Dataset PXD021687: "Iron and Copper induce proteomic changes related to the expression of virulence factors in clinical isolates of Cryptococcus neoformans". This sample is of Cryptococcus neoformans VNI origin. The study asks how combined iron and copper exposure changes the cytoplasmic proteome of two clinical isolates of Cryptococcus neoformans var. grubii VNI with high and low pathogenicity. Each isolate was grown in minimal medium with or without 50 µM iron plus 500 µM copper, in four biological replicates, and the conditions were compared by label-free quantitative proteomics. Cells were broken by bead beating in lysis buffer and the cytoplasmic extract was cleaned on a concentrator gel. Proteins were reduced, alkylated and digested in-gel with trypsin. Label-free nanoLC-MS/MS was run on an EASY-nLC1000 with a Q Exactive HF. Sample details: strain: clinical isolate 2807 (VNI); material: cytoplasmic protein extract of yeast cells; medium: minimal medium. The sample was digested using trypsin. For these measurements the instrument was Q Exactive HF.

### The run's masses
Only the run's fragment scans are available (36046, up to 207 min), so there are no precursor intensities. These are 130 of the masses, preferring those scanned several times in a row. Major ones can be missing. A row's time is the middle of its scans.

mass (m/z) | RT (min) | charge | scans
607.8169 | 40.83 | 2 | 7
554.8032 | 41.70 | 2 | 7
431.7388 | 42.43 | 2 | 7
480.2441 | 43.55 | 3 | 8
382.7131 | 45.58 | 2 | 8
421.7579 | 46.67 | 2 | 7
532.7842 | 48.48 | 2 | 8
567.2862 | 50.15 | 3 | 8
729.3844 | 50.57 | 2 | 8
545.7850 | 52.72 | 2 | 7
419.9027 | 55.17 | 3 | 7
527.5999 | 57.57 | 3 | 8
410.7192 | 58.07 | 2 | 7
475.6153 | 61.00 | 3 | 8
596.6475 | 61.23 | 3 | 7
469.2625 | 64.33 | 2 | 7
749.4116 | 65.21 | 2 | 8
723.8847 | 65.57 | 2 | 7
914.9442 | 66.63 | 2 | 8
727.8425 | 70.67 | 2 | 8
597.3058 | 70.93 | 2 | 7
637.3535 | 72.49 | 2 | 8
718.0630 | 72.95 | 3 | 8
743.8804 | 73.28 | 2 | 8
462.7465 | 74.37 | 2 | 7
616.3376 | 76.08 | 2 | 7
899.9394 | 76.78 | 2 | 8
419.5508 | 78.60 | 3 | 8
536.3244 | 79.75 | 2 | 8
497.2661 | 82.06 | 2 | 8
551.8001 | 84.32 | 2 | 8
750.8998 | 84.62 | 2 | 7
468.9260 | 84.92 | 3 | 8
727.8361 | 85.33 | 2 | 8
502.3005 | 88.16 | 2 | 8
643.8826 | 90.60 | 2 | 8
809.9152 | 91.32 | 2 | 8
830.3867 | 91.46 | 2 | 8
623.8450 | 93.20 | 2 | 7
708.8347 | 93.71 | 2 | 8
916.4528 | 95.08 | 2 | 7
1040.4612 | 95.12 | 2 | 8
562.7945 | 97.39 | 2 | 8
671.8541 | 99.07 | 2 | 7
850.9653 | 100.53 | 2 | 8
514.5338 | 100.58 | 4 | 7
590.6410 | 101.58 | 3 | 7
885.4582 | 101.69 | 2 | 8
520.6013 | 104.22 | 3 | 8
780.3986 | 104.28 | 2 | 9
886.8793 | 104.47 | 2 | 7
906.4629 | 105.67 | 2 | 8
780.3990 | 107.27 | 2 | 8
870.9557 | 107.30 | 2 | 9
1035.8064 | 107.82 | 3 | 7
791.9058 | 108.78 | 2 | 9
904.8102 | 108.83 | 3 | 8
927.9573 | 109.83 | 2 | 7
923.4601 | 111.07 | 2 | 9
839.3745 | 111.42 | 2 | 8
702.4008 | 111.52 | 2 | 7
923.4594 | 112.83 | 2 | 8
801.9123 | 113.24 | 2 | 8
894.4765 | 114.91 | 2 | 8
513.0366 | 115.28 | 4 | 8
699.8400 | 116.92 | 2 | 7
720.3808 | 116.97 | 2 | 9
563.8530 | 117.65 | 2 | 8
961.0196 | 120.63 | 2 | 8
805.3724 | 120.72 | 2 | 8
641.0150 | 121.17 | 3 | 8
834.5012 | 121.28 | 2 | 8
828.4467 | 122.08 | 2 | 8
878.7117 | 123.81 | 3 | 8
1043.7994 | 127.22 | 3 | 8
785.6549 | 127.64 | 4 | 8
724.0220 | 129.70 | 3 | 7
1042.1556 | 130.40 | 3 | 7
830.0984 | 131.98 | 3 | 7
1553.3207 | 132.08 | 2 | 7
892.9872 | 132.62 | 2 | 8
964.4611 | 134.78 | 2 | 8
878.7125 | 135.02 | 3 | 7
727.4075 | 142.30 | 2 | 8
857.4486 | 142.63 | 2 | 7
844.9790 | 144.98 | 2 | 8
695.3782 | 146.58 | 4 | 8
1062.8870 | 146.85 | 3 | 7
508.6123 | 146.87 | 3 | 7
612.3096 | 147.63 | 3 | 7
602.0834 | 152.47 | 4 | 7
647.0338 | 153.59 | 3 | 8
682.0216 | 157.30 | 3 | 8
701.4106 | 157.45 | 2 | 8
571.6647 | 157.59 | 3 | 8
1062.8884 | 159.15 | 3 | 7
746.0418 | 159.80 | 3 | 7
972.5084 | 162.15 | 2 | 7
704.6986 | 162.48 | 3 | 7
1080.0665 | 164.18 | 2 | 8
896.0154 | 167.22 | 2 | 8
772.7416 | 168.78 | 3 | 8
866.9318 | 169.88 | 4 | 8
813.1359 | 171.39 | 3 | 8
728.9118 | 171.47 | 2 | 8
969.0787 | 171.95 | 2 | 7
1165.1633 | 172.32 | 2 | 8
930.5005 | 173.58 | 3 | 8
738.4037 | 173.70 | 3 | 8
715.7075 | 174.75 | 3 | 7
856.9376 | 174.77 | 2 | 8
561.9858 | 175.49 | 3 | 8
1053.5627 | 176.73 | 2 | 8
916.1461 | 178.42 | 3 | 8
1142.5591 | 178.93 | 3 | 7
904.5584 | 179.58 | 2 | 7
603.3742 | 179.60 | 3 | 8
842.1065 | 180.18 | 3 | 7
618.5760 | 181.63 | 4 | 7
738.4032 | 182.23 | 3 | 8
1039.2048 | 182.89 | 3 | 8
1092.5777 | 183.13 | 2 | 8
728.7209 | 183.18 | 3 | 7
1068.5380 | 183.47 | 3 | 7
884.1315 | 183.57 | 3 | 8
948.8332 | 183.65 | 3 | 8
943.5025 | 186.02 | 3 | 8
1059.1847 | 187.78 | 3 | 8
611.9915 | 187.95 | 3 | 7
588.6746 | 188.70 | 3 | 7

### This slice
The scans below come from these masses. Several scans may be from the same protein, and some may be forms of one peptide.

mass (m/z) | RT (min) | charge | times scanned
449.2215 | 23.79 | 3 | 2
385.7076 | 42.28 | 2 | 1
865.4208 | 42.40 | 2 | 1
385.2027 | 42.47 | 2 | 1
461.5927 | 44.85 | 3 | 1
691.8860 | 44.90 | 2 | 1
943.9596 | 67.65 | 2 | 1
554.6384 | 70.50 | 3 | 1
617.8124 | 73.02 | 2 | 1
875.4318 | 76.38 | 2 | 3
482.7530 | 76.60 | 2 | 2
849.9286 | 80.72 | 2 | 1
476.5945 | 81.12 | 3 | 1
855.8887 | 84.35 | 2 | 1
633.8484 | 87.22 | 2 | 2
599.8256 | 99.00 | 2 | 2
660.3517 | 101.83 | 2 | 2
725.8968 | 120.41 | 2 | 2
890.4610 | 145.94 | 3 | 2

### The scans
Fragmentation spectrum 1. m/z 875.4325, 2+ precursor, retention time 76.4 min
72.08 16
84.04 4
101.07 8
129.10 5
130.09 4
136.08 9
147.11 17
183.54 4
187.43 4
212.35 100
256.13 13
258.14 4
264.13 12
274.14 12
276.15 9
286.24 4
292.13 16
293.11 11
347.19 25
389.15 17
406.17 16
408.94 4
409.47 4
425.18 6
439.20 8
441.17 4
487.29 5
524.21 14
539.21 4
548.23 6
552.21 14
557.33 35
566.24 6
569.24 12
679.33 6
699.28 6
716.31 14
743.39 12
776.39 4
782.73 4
Fragment annotation: y5 (557.33), y3 (347.19), y1 (147.11), immonium V (72.08), b3-H2O (256.13), y7 (743.39), b3 (274.14), immonium Y (136.08), y2 (276.15), immonium Q (101.07), b5-H2O (548.23), b6 (679.33), b5 (566.24), y1-H2O (129.10), y1-NH3 (130.09), y2-H2O (258.14), immonium E-H2O (84.04)
Putative peptide: SSVYELAEQGEPIAEK [firm]
From: MARVEL domain-containing protein (CNAG_01761, J9VZA0)
Probably mixed in: QYNYFPAPAPNPSGVK, 2+, precursor 875.43. Ions: b2 (292.13), b3 (406.17), y5 (487.29), b4 (569.24), b5 (716.31)

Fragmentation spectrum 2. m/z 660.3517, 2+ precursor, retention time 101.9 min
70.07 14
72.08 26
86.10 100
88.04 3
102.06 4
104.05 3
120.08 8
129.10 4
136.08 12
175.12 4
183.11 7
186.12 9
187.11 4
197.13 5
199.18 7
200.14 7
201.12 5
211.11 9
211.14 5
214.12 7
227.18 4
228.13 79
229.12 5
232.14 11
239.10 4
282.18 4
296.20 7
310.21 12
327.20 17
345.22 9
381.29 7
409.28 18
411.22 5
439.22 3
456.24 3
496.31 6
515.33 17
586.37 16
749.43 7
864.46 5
Fragment annotation: immonium L/I (86.10), b2 (228.13), immonium V (72.08), y5 (515.33), b3 (327.20), y6 (586.37), immonium Y (136.08), y2 (232.14), y3 (345.22), internal-NV-CO (186.12), b2-NH3 (211.11), internal-NV (214.12), a2 (200.14), internal-LL-CO (199.18), y7 (749.43), y8 (864.46), internal-VE (229.12), internal-VE-CO (201.12), y1 (175.12), internal-LL (227.18), immonium E (102.06), b4 (456.24), immonium D (88.04), b4-NH3 (439.22)
Putative peptide: INVEDYAGLLGR [firm]
From: Electron transfer flavoprotein-ubiquinone oxidoreductase (CNAG_00462, J9VJ18)

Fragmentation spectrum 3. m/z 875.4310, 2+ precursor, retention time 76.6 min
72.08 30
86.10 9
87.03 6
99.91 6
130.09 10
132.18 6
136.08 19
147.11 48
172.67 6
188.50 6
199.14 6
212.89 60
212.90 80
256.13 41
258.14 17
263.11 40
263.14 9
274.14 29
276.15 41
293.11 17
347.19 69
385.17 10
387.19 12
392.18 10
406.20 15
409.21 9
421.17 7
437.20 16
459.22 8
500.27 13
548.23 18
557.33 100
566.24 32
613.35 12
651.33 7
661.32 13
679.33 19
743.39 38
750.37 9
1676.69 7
Same precursor as scan 1 and at about the same time. Recurring here: scan 1's b3, b5, b6, y1, y2, y3, y5 and y7.
Fragment annotation: y5 (557.33), y3 (347.19), y1 (147.11), y2 (276.15), b3-H2O (256.13), y7 (743.39), b5 (566.24), immonium V (72.08), b3 (274.14), b6 (679.33), immonium Y (136.08), b5-H2O (548.23), internal-YE (293.11), y2-H2O (258.14), b4 (437.20), internal-YEL (406.20), b6-H2O (661.32), internal-VYE (392.18), y1-NH3 (130.09), a4 (409.21), internal-VY (263.14), b7 (750.37), immonium L/I (86.10), a6 (651.33)
Putative peptide: SSVYELAEQGEPIAEK [firm]
From: MARVEL domain-containing protein (CNAG_01761, J9VZA0)

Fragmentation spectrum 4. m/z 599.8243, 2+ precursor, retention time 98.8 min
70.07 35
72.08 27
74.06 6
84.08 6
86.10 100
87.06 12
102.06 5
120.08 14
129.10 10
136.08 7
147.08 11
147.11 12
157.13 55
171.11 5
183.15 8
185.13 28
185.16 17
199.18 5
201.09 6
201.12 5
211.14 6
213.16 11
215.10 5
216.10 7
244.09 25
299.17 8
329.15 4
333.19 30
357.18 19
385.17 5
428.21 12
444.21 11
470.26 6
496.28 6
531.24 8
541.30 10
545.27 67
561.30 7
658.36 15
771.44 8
Fragment annotation: immonium L/I (86.10), y4 (545.27), a2 (157.13), immonium P (70.07), y2 (333.19), b2 (185.13), internal-NE (244.09), internal-LNE (357.18), y5 (658.36), y1 (147.11), immonium N (87.06), b4 (428.21), b5 (541.30), y1-H2O (129.10), b3 (299.17), internal-IP-CO (183.15), y6 (771.44), internal-NE-CO (216.10), immonium K-NH3 (84.08), internal-LNEL (470.26), internal-IP (211.14), immonium E (102.06)
Putative peptide: ALNELIPDWK [firm]
From: Electron transfer flavoprotein-ubiquinone oxidoreductase (CNAG_00462, J9VJ18)

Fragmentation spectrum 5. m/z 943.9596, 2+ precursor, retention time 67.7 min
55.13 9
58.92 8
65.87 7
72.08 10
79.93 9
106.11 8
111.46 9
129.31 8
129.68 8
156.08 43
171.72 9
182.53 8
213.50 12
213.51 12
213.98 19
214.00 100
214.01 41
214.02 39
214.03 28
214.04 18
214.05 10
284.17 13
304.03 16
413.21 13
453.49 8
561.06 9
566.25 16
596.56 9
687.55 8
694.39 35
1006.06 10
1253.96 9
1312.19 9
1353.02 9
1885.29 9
Compared with scan 1, this peptide measures about 137.05 Da heavier. Shared peaks include that scan's b5. Moved by the same mass: scan 1's y1 to 284.17 (y2 here), y2 to 413.21 (y3 here), y5 to 694.39 (y6 here).
Fragment annotation: y1 (156.08), y6 (694.39), b5 (566.25), y3 (413.21), y2 (284.17), immonium V (72.08)
Putative peptide: SSVYELAEQGEPIAEKH [good]
From: MARVEL domain-containing protein (CNAG_01761, J9VZA0)

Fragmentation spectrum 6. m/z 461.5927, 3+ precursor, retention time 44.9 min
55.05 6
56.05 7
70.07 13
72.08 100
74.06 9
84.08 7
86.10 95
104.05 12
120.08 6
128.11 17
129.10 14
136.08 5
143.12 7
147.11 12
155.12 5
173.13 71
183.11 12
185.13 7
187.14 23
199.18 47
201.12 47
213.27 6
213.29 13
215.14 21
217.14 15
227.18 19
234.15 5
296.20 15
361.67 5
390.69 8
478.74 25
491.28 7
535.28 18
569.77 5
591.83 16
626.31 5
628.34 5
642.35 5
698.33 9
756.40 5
Fragment annotation: immonium V (72.08), immonium L/I (86.10), a2 (173.13), internal-LI-CO (199.18), b2 (201.12), y10^2+ (478.74), internal-TL-CO (187.14), internal-TL (215.14), internal-LI (227.18), y11^2+ (535.28), y12^2+ (591.83), b3-H2O (296.20), y1-H2O (129.10), y1 (147.11), b2-H2O (183.11), y1^2+ (74.06), immonium K-NH3 (84.08), y5 (491.28), internal-IA (185.13), y6 (628.34), y2 (234.15), y13^2+ (642.35), y8 (756.40)
Putative peptide: VTLIAEGAHGSLSK [firm]
From: Electron transfer flavoprotein-ubiquinone oxidoreductase (CNAG_00462, J9VJ18)

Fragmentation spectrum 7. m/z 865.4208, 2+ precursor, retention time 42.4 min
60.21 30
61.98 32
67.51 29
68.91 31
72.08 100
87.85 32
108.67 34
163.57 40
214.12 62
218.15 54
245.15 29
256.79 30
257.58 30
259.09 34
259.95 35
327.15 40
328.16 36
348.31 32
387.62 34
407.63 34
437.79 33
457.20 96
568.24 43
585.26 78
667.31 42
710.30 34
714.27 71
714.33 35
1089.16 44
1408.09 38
Fragment annotation: nothing assigned
Putative peptide: not identified

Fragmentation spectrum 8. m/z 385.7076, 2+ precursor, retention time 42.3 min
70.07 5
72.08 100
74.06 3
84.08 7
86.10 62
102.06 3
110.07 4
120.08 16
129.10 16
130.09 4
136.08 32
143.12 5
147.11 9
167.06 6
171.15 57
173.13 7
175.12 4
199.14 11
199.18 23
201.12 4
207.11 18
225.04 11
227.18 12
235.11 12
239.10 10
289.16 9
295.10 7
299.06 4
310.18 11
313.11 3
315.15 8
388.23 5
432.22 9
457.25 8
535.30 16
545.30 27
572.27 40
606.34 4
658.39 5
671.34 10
Fragment annotation: immonium V (72.08), immonium Y (136.08), a2 (207.11), y5 (535.30), immonium F (120.08), b2 (235.11), y3 (289.16), y4 (388.23), y6 (606.34), y1 (175.12)
Putative peptide: YAFVGGR at M+1 [fair]
From: Sulfatase-modifying factor enzyme domain-containing protein (CNAG_04737, J9VSR9), if the peptide is right

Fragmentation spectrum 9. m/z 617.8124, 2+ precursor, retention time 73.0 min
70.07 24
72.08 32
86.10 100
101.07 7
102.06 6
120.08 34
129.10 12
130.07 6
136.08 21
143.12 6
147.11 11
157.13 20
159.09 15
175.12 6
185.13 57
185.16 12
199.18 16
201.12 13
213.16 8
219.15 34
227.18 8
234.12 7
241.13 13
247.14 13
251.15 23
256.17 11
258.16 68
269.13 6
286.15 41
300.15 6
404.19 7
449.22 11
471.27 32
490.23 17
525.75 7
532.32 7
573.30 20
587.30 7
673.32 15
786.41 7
Fragment annotation: immonium L/I (86.10), a2 (258.16), b2 (286.15), y4 (471.27), immonium V (72.08), immonium P (70.07), immonium Y (136.08), immonium W (159.09), y6 (673.32), internal-LS (201.12), b3 (449.22), immonium Q (101.07), y7 (786.41), y1 (175.12)
Putative peptide: WVYLSDPAQR [firm]
From: Terpene cyclase/mutase family member (CNAG_01129, J9VKM6)

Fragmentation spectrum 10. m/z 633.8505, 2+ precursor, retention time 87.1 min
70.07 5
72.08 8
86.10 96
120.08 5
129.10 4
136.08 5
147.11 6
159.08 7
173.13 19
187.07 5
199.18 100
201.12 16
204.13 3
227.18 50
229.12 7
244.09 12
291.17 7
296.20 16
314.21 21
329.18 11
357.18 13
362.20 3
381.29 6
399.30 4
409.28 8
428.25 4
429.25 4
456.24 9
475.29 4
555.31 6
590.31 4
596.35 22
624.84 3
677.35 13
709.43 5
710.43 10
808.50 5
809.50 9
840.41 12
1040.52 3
Fragment annotation: a2 (199.18), immonium L/I (86.10), b2 (227.18), b3 (314.21), internal-LS-CO (173.13), b3-H2O (296.20), internal-LS (201.12), y7 (677.35), y8 (840.41), internal-LASG (329.18), b4-H2O (409.28), internal-DL (229.12), internal-AS (159.08), y3 (291.17), y1 (147.11), immonium Y (136.08), y1-H2O (129.10), y6 (590.31), y5 (475.29), y10 (1040.52), y2 (204.13), y4 (362.20), p-H2O^2+ (624.84)
Putative peptide: LLSIYSDLASGK [firm]
From: Sulfatase-modifying factor enzyme domain-containing protein (CNAG_04737, J9VSR9)
Probably mixed in: GADIVVIPAGVPR, 2+, precursor 632.37. Ions: b3 (244.09), b4 (357.18), b5 (456.24), b6 (555.31), y6 (596.35), y7 (709.43), y8 (808.50)

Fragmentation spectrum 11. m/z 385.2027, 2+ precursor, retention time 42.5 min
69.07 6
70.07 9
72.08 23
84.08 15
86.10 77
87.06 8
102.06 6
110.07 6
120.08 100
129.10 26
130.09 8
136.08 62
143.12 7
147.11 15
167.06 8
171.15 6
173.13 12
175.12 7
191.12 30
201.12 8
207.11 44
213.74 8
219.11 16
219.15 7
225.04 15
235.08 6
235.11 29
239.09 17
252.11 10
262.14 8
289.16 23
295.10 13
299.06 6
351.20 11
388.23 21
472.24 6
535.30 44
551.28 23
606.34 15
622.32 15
Fragment annotation: immonium F (120.08), immonium Y (136.08), a2 (207.11), y5 (535.30), internal-AF-CO (191.12), b2 (235.11), immonium V (72.08), y3 (289.16), y4 (388.23), internal-AF (219.11), y6 (606.34), y1 (175.12)
Putative peptide: YAFVGGR [firm]
From: Sulfatase-modifying factor enzyme domain-containing protein (CNAG_04737, J9VSR9)

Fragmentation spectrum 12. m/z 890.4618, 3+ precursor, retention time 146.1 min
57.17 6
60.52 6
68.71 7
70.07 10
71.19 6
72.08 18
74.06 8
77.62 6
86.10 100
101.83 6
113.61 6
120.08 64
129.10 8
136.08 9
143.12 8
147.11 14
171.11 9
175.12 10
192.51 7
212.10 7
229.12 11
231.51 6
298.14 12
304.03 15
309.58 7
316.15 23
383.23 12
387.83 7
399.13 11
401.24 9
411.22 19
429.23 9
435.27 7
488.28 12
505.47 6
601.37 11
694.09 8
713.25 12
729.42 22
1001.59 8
Fragment annotation: immonium L/I (86.10), immonium F (120.08), b3 (316.15), y7 (729.42), b4-H2O (411.22), y1 (147.11), y4 (488.28), b3-H2O (298.14), y5 (601.37), b2 (229.12), immonium P (70.07), a4 (401.24), immonium Y (136.08), b4 (429.23), y1^2+ (74.06), y1-H2O (129.10)
Putative peptide: IDSLPISNSDYLSFLSSTGALNNLK [good]
From: Sulfatase-modifying factor enzyme domain-containing protein (CNAG_04737, J9VSR9)

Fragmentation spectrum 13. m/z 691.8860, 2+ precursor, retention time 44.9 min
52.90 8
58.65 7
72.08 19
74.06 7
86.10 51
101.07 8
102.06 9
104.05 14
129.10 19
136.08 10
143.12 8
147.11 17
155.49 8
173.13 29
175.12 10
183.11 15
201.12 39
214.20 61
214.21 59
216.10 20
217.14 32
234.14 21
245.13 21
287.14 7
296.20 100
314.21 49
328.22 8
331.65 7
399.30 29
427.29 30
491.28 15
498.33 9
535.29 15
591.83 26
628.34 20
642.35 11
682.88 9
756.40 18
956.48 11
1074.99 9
Same neutral mass as scan 6, in a different charge state and at about the same time. Shared peaks include that scan's y1, y2, y5, y6, y8, y11^2+, y12^2+ and y13^2+.
Fragment annotation: b3-H2O (296.20), immonium L/I (86.10), b3 (314.21), b2 (201.12), b4 (427.29), a2 (173.13), a4 (399.30), y12^2+ (591.83), y2 (234.14), y6 (628.34), immonium V (72.08), y1-H2O (129.10), y8 (756.40), y1 (147.11), y5 (491.28), b2-H2O (183.11), y11^2+ (535.29), y10 (956.48), y13^2+ (642.35), b5 (498.33), immonium E (102.06), p-H2O^2+ (682.88), internal-TLI (328.22), immonium T (74.06)
Putative peptide: VTLIAEGAHGSLSK [firm]
From: Electron transfer flavoprotein-ubiquinone oxidoreductase (CNAG_00462, J9VJ18)

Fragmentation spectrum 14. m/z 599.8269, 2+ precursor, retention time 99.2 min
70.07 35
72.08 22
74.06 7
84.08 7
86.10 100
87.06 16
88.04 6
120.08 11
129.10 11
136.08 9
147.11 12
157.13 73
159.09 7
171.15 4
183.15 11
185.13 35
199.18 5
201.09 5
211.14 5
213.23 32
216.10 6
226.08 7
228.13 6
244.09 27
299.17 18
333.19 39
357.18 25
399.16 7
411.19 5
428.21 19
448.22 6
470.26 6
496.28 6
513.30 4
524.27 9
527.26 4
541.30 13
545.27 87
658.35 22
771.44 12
Same precursor as scan 4 and at about the same time. Recurring here: scan 4's b3, b4, b5, y1, y2, y4, y5 and y6.
Fragment annotation: immonium L/I (86.10), y4 (545.27), a2 (157.13), y2 (333.19), immonium P (70.07), b2 (185.13), internal-NE (244.09), internal-LNE (357.18), y5 (658.35), b4 (428.21), b3 (299.17), immonium N (87.06), b5 (541.30), y6 (771.44), y1 (147.11), internal-IP-CO (183.15), y1-H2O (129.10), b5-NH3 (524.27), internal-PDW (399.16), immonium K-NH3 (84.08), internal-NE-H2O (226.08), immonium W (159.09), internal-NE-CO (216.10), internal-LNEL (470.26), immonium D (88.04), internal-LN (228.13), y3 (448.22), b4-NH3 (411.19), internal-IP (211.14), a5 (513.30), y4-H2O (527.26)
Putative peptide: ALNELIPDWK [firm]
From: Electron transfer flavoprotein-ubiquinone oxidoreductase (CNAG_00462, J9VJ18)

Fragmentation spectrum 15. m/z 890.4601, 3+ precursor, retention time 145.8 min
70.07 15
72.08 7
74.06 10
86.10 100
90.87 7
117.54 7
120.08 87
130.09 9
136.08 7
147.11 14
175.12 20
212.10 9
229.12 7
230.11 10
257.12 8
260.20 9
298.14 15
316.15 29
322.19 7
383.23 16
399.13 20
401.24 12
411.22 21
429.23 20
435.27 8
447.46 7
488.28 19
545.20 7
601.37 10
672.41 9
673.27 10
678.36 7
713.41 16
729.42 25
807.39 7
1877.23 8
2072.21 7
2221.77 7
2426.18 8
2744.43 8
Same precursor as scan 12 and at about the same time. Shared peaks include scan 12's b2, b3, b4, y1, y1^2+, y4, y5 and y7.
Fragment annotation: immonium L/I (86.10), immonium F (120.08), b3 (316.15), y7 (729.42), b4-H2O (411.22), b4 (429.23), y4 (488.28), b3-H2O (298.14), immonium P (70.07), y1 (147.11), a4 (401.24), internal-TGA (230.11), y1^2+ (74.06), y5 (601.37), y2 (260.20), y6 (672.41), internal-TGA-H2O (212.10), y1-NH3 (130.09), immonium Y (136.08), b2 (229.12)
Putative peptide: IDSLPISNSDYLSFLSSTGALNNLK [good]
From: Sulfatase-modifying factor enzyme domain-containing protein (CNAG_04737, J9VSR9)

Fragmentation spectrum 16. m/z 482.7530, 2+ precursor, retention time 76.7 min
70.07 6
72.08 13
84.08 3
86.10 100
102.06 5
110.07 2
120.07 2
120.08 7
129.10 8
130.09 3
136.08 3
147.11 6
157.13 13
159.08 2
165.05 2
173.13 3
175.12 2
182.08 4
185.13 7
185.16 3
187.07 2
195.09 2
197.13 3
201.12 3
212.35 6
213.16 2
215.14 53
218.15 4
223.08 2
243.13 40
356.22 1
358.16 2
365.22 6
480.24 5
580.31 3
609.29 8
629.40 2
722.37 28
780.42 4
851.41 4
Fragment annotation: immonium L/I (86.10), a2 (215.14), b2 (243.13), y6 (722.37), y1-H2O (129.10), y5 (609.29), immonium F (120.08), y1 (147.11), y3 (365.22), y4 (480.24), immonium E (102.06), y7 (851.41), y2 (218.15), immonium K-NH3 (84.08), y2-NH3 (201.12), y1-NH3 (130.09), internal-LED (358.16), b3 (356.22)
Putative peptide: LELEDFAK [firm]
From: Sulfatase-modifying factor enzyme domain-containing protein (CNAG_04737, J9VSR9)

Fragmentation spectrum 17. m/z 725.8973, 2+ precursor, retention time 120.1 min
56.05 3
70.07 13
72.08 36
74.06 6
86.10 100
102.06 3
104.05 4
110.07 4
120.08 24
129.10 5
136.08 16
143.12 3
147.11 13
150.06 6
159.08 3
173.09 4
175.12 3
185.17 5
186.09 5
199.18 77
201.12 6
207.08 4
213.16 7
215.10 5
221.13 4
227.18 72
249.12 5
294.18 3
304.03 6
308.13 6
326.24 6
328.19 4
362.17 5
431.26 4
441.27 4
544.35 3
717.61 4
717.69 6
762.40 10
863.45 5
Fragment annotation: nothing assigned
Putative peptide: no confident match

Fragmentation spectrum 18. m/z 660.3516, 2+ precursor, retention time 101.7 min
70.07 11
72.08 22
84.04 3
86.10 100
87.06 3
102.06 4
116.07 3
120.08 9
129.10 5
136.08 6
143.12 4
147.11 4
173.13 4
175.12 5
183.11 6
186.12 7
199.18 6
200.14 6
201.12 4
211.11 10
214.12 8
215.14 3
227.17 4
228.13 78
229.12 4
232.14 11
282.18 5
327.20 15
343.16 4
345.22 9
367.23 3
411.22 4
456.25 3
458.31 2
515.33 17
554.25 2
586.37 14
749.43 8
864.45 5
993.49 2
Same precursor as scan 2 and at about the same time. Recurring here: that scan's b4, y1, y2, y3, y5, y6, y7 and y8.
Fragment annotation: immonium L/I (86.10), b2 (228.13), immonium V (72.08), y5 (515.33), b3 (327.20), y6 (586.37), y2 (232.14), b2-NH3 (211.11), y3 (345.22), internal-NV (214.12), y7 (749.43), internal-NV-CO (186.12), internal-LL-CO (199.18), a2 (200.14), immonium Y (136.08), y8 (864.45), y1 (175.12), internal-VE (229.12), internal-NVE (343.16), internal-LL (227.17), immonium E (102.06), internal-VE-CO (201.12), b4 (456.25), immonium E-H2O (84.04), immonium N (87.06), b5-NH3 (554.25), y9 (993.49), y4 (458.31)
Putative peptide: INVEDYAGLLGR [firm]
From: Electron transfer flavoprotein-ubiquinone oxidoreductase (CNAG_00462, J9VJ18)

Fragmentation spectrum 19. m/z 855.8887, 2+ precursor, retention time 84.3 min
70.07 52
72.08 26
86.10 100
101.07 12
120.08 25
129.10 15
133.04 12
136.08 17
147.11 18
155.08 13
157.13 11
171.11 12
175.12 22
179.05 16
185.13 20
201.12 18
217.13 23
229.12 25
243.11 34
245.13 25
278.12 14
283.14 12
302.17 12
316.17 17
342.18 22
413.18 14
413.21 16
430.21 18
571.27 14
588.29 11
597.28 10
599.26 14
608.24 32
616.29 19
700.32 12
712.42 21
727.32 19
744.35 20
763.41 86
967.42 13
Fragment annotation: immonium P (70.07), y5 (608.24), immonium V (72.08), b2 (245.13), immonium F (120.08), a2 (217.13), y1 (175.12), b6 (744.35), b5 (616.29), b6-NH3 (727.32), b4 (430.21), immonium Y (136.08), b3 (316.17), b4-NH3 (413.18), b5-NH3 (599.26), y8 (967.42), immonium Q (101.07), immonium C(cam) (133.04), internal-PAN (283.14), a5 (588.29), internal-PANWQ (597.28)
Putative peptide: FPANWQPYVGEC[+57.0215]SR [firm]
From: MARVEL domain-containing protein (CNAG_01761, J9VZA0)

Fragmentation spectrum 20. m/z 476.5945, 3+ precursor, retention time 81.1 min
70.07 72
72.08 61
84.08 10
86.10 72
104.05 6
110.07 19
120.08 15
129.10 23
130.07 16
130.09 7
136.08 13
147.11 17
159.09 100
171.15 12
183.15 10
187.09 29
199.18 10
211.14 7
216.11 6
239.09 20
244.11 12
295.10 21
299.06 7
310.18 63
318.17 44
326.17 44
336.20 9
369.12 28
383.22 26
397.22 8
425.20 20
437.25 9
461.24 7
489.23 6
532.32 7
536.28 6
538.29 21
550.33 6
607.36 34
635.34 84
Fragment annotation: immonium W (159.09), y5 (635.34), immonium P (70.07), immonium L/I (86.10), y2 (310.18), immonium V (72.08), internal-PLD (326.17), y5^2+ (318.17), b6 (607.36), y1-H2O (129.10), y4 (538.29), y3 (425.20), immonium H (110.07), y1 (147.11), immonium Y (136.08), internal-GW (244.11), a2 (171.15), immonium K-NH3 (84.08), internal-PL-CO (183.15), b4 (437.25), b3 (336.20), b7^2+ (397.22), internal-PL (211.14), y1-NH3 (130.09), b5-H2O (532.32), internal-PLDY (489.23), internal-GW-CO (216.11), b5 (550.33)
Putative peptide: VVHTLGWPLDYK [firm]
From: Electron transfer flavoprotein-ubiquinone oxidoreductase (CNAG_00462, J9VJ18)

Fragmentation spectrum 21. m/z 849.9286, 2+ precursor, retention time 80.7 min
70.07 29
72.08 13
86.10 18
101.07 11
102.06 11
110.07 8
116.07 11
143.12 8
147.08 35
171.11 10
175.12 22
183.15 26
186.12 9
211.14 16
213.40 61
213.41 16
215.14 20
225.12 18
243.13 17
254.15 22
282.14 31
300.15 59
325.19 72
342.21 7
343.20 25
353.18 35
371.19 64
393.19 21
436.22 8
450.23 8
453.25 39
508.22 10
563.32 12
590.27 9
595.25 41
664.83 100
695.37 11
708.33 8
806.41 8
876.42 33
Fragment annotation: y12^2+ (664.83), internal-PLN (325.19), b4 (371.19), b3 (300.15), y5 (595.25), internal-PLNQ (453.25), b4-H2O (353.18), y8 (876.42), b3-H2O (282.14), immonium P (70.07), internal-PL-CO (183.15), a4 (343.20), y1 (175.12), y3 (393.19), a2 (215.14), immonium L/I (86.10), b2-H2O (225.12), b2 (243.13), internal-PL (211.14), b6-H2O (563.32), a1 (102.06), immonium Q (101.07), b7 (695.37), internal-LG (171.11), y4 (508.22), y6 (708.33), internal-LG-CO (143.12), b5-H2O (450.23)
Putative peptide: ELGAPLNQPALSDSMR [firm]
From: Electron transfer flavoprotein-ubiquinone oxidoreductase (CNAG_00462, J9VJ18)

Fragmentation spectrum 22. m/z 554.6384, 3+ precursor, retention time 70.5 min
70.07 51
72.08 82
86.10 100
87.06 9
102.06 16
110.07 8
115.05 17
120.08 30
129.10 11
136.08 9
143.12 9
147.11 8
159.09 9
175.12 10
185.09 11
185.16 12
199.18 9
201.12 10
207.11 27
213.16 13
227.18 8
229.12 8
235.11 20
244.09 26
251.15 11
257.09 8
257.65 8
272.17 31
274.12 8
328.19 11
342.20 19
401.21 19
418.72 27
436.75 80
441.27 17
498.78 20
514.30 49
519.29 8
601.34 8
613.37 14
Fragment annotation: immonium L/I (86.10), immonium V (72.08), immonium P (70.07), y4 (514.30), y2 (272.17), b3 (244.09), internal-VIE (342.20), y3 (401.21), b2 (115.05), immonium E (102.06), y5 (613.37), internal-VI (213.16), internal-VI-CO (185.16), internal-HI (251.15), y1 (175.12), internal-LS (201.12), internal-IL-CO (199.18), a2 (87.06), immonium H (110.07), internal-IL (227.18), y4^2+ (257.65), internal-EV (229.12)
Putative peptide: GGEVGAHILSGAVIEPR [good]
From: Electron transfer flavoprotein-ubiquinone oxidoreductase (CNAG_00462, J9VJ18)

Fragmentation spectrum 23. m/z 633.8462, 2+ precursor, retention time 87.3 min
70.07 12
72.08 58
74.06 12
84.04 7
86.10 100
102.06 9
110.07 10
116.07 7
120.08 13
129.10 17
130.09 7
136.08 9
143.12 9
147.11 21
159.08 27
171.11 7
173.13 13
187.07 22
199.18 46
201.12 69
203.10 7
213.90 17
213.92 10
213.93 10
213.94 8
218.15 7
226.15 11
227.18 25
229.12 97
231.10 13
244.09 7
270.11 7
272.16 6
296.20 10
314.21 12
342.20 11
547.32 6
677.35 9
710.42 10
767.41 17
Same precursor as scan 10 and at about the same time. The peaks in common include that scan's b2, b3, y1 and y7.
Fragment annotation: immonium L/I (86.10), a2 (199.18), b2 (227.18), y1 (147.11), y1-H2O (129.10), b3 (314.21), b3-H2O (296.20), y7 (677.35), immonium Y (136.08), y1-NH3 (130.09), internal-LAS (272.16)
Putative peptide: LLSIYSDLASGK [good]
From: Sulfatase-modifying factor enzyme domain-containing protein (CNAG_04737, J9VSR9)

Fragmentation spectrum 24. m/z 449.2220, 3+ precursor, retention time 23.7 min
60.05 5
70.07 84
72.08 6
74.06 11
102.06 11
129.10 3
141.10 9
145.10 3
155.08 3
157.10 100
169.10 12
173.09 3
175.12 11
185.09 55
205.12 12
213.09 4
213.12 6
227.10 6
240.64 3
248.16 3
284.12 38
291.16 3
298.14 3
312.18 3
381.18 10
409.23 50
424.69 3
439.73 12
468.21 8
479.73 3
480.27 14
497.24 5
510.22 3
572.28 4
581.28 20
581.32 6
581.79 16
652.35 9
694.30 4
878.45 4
Fragment annotation: a2 (157.10), immonium P (70.07), b2 (185.09), y3 (409.23), internal-PAD (284.12), y4 (480.27), internal-PA (169.10), y8^2+ (439.73), y3^2+ (205.12), immonium E (102.06), immonium T (74.06), y1 (175.12), internal-PPAD (381.18), internal-PA-CO (141.10), y6 (652.35), b5 (468.21), internal-PE (227.10), a1 (60.05), y9^2+ (497.24), b7 (694.30), y8 (878.45), y11-H2O^2+ (572.28), internal-DP (213.09), y4^2+ (240.64), internal-AT (173.09), internal-AT-H2O (155.08), internal-PEA (298.14), y2 (312.18), y5^2+ (291.16), internal-AT-CO (145.10), internal-PADPE (510.22)
Putative peptide: SPPADPEATAPHR [firm]
From: MARVEL domain-containing protein (CNAG_01761, J9VZA0)

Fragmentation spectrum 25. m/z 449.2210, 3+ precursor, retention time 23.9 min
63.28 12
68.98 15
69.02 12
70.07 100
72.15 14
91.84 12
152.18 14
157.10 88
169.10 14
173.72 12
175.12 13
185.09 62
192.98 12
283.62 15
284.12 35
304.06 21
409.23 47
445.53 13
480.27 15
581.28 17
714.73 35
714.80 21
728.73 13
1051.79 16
The same precursor as scan 24 and at about the same time. Recurring here: scan 24's b2, y1, y3 and y4.
Fragment annotation: immonium P (70.07), a2 (157.10), b2 (185.09), y3 (409.23), internal-PAD (284.12), y11^2+ (581.28), y4 (480.27), internal-PA (169.10), y1 (175.12)
Putative peptide: SPPADPEATAPHR [good]
From: MARVEL domain-containing protein (CNAG_01761, J9VZA0)

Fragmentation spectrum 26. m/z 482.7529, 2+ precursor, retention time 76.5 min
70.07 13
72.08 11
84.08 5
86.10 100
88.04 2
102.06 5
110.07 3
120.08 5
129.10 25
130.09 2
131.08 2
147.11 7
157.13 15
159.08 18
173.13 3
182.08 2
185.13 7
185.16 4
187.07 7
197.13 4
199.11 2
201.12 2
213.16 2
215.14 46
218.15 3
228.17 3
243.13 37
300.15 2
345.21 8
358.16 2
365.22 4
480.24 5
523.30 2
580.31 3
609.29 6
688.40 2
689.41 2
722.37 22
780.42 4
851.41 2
Same precursor as scan 16 and at about the same time. Shared peaks include scan 16's b2, y1, y2, y3, y4, y5, y6 and y7.
Fragment annotation: immonium L/I (86.10), a2 (215.14), b2 (243.13), y1-H2O (129.10), y6 (722.37), y1 (147.11), y5 (609.29), immonium F (120.08), immonium K-NH3 (84.08), immonium E (102.06), y4 (480.24), y3 (365.22), y2 (218.15), y7 (851.41), y1-NH3 (130.09), y2-NH3 (201.12), immonium D (88.04), internal-LED (358.16)
Putative peptide: LELEDFAK [firm]
From: Sulfatase-modifying factor enzyme domain-containing protein (CNAG_04737, J9VSR9)

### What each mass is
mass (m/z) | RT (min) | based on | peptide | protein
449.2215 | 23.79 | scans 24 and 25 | SPPADPEATAPHR | MARVEL domain-containing protein (J9VZA0)
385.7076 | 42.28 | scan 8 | YAFVGGR at M+1 (uncertain) | Sulfatase-modifying factor enzyme domain-containing protein (J9VSR9), if the peptide is right
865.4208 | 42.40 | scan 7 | unknown | -
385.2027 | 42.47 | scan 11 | YAFVGGR | Sulfatase-modifying factor enzyme domain-containing protein (J9VSR9)
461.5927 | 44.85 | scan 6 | VTLIAEGAHGSLSK | Electron transfer flavoprotein-ubiquinone oxidoreductase (J9VJ18)
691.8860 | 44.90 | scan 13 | VTLIAEGAHGSLSK | Electron transfer flavoprotein-ubiquinone oxidoreductase (J9VJ18)
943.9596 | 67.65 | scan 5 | SSVYELAEQGEPIAEKH | MARVEL domain-containing protein (J9VZA0)
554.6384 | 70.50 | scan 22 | GGEVGAHILSGAVIEPR | Electron transfer flavoprotein-ubiquinone oxidoreductase (J9VJ18)
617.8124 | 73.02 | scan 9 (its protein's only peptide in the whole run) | WVYLSDPAQR | Terpene cyclase/mutase family member (J9VKM6) (rests on one peptide)
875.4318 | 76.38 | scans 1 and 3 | SSVYELAEQGEPIAEK | MARVEL domain-containing protein (J9VZA0)
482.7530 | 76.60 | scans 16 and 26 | LELEDFAK | Sulfatase-modifying factor enzyme domain-containing protein (J9VSR9)
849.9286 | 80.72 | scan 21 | ELGAPLNQPALSDSMR | Electron transfer flavoprotein-ubiquinone oxidoreductase (J9VJ18)
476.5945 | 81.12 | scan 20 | VVHTLGWPLDYK | Electron transfer flavoprotein-ubiquinone oxidoreductase (J9VJ18)
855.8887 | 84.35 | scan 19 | FPANWQPYVGEC[+57.0215]SR | MARVEL domain-containing protein (J9VZA0)
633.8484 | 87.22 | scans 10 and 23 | LLSIYSDLASGK | Sulfatase-modifying factor enzyme domain-containing protein (J9VSR9)
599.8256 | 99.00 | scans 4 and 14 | ALNELIPDWK | Electron transfer flavoprotein-ubiquinone oxidoreductase (J9VJ18)
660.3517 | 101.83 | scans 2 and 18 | INVEDYAGLLGR | Electron transfer flavoprotein-ubiquinone oxidoreductase (J9VJ18)
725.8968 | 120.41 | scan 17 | unknown | -
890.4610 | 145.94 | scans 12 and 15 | IDSLPISNSDYLSFLSSTGALNNLK | Sulfatase-modifying factor enzyme domain-containing protein (J9VSR9)

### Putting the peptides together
- Scans 1, 3, 5, 19, 24 and 25: 4 peptides of MARVEL domain-containing protein (CNAG_01761, J9VZA0). These scans cover residues 2-14, 135-148 and 182-198 of its 198 residues.
- Scans 2, 4, 6, 13, 14, 18, 20, 21 and 22: 6 peptides of Electron transfer flavoprotein-ubiquinone oxidoreductase (CNAG_00462, J9VJ18). These scans cover residues 95-137, 229-242, 279-290 and 542-553 of its 615 residues.
- Scans 10, 11, 12, 15, 16, 23 and 26: 4 peptides of Sulfatase-modifying factor enzyme domain-containing protein (CNAG_04737, J9VSR9). These scans cover residues 689-700, 813-837, 880-887 and 1009-1015 of its 1020 residues. Scan 8 may belong here too.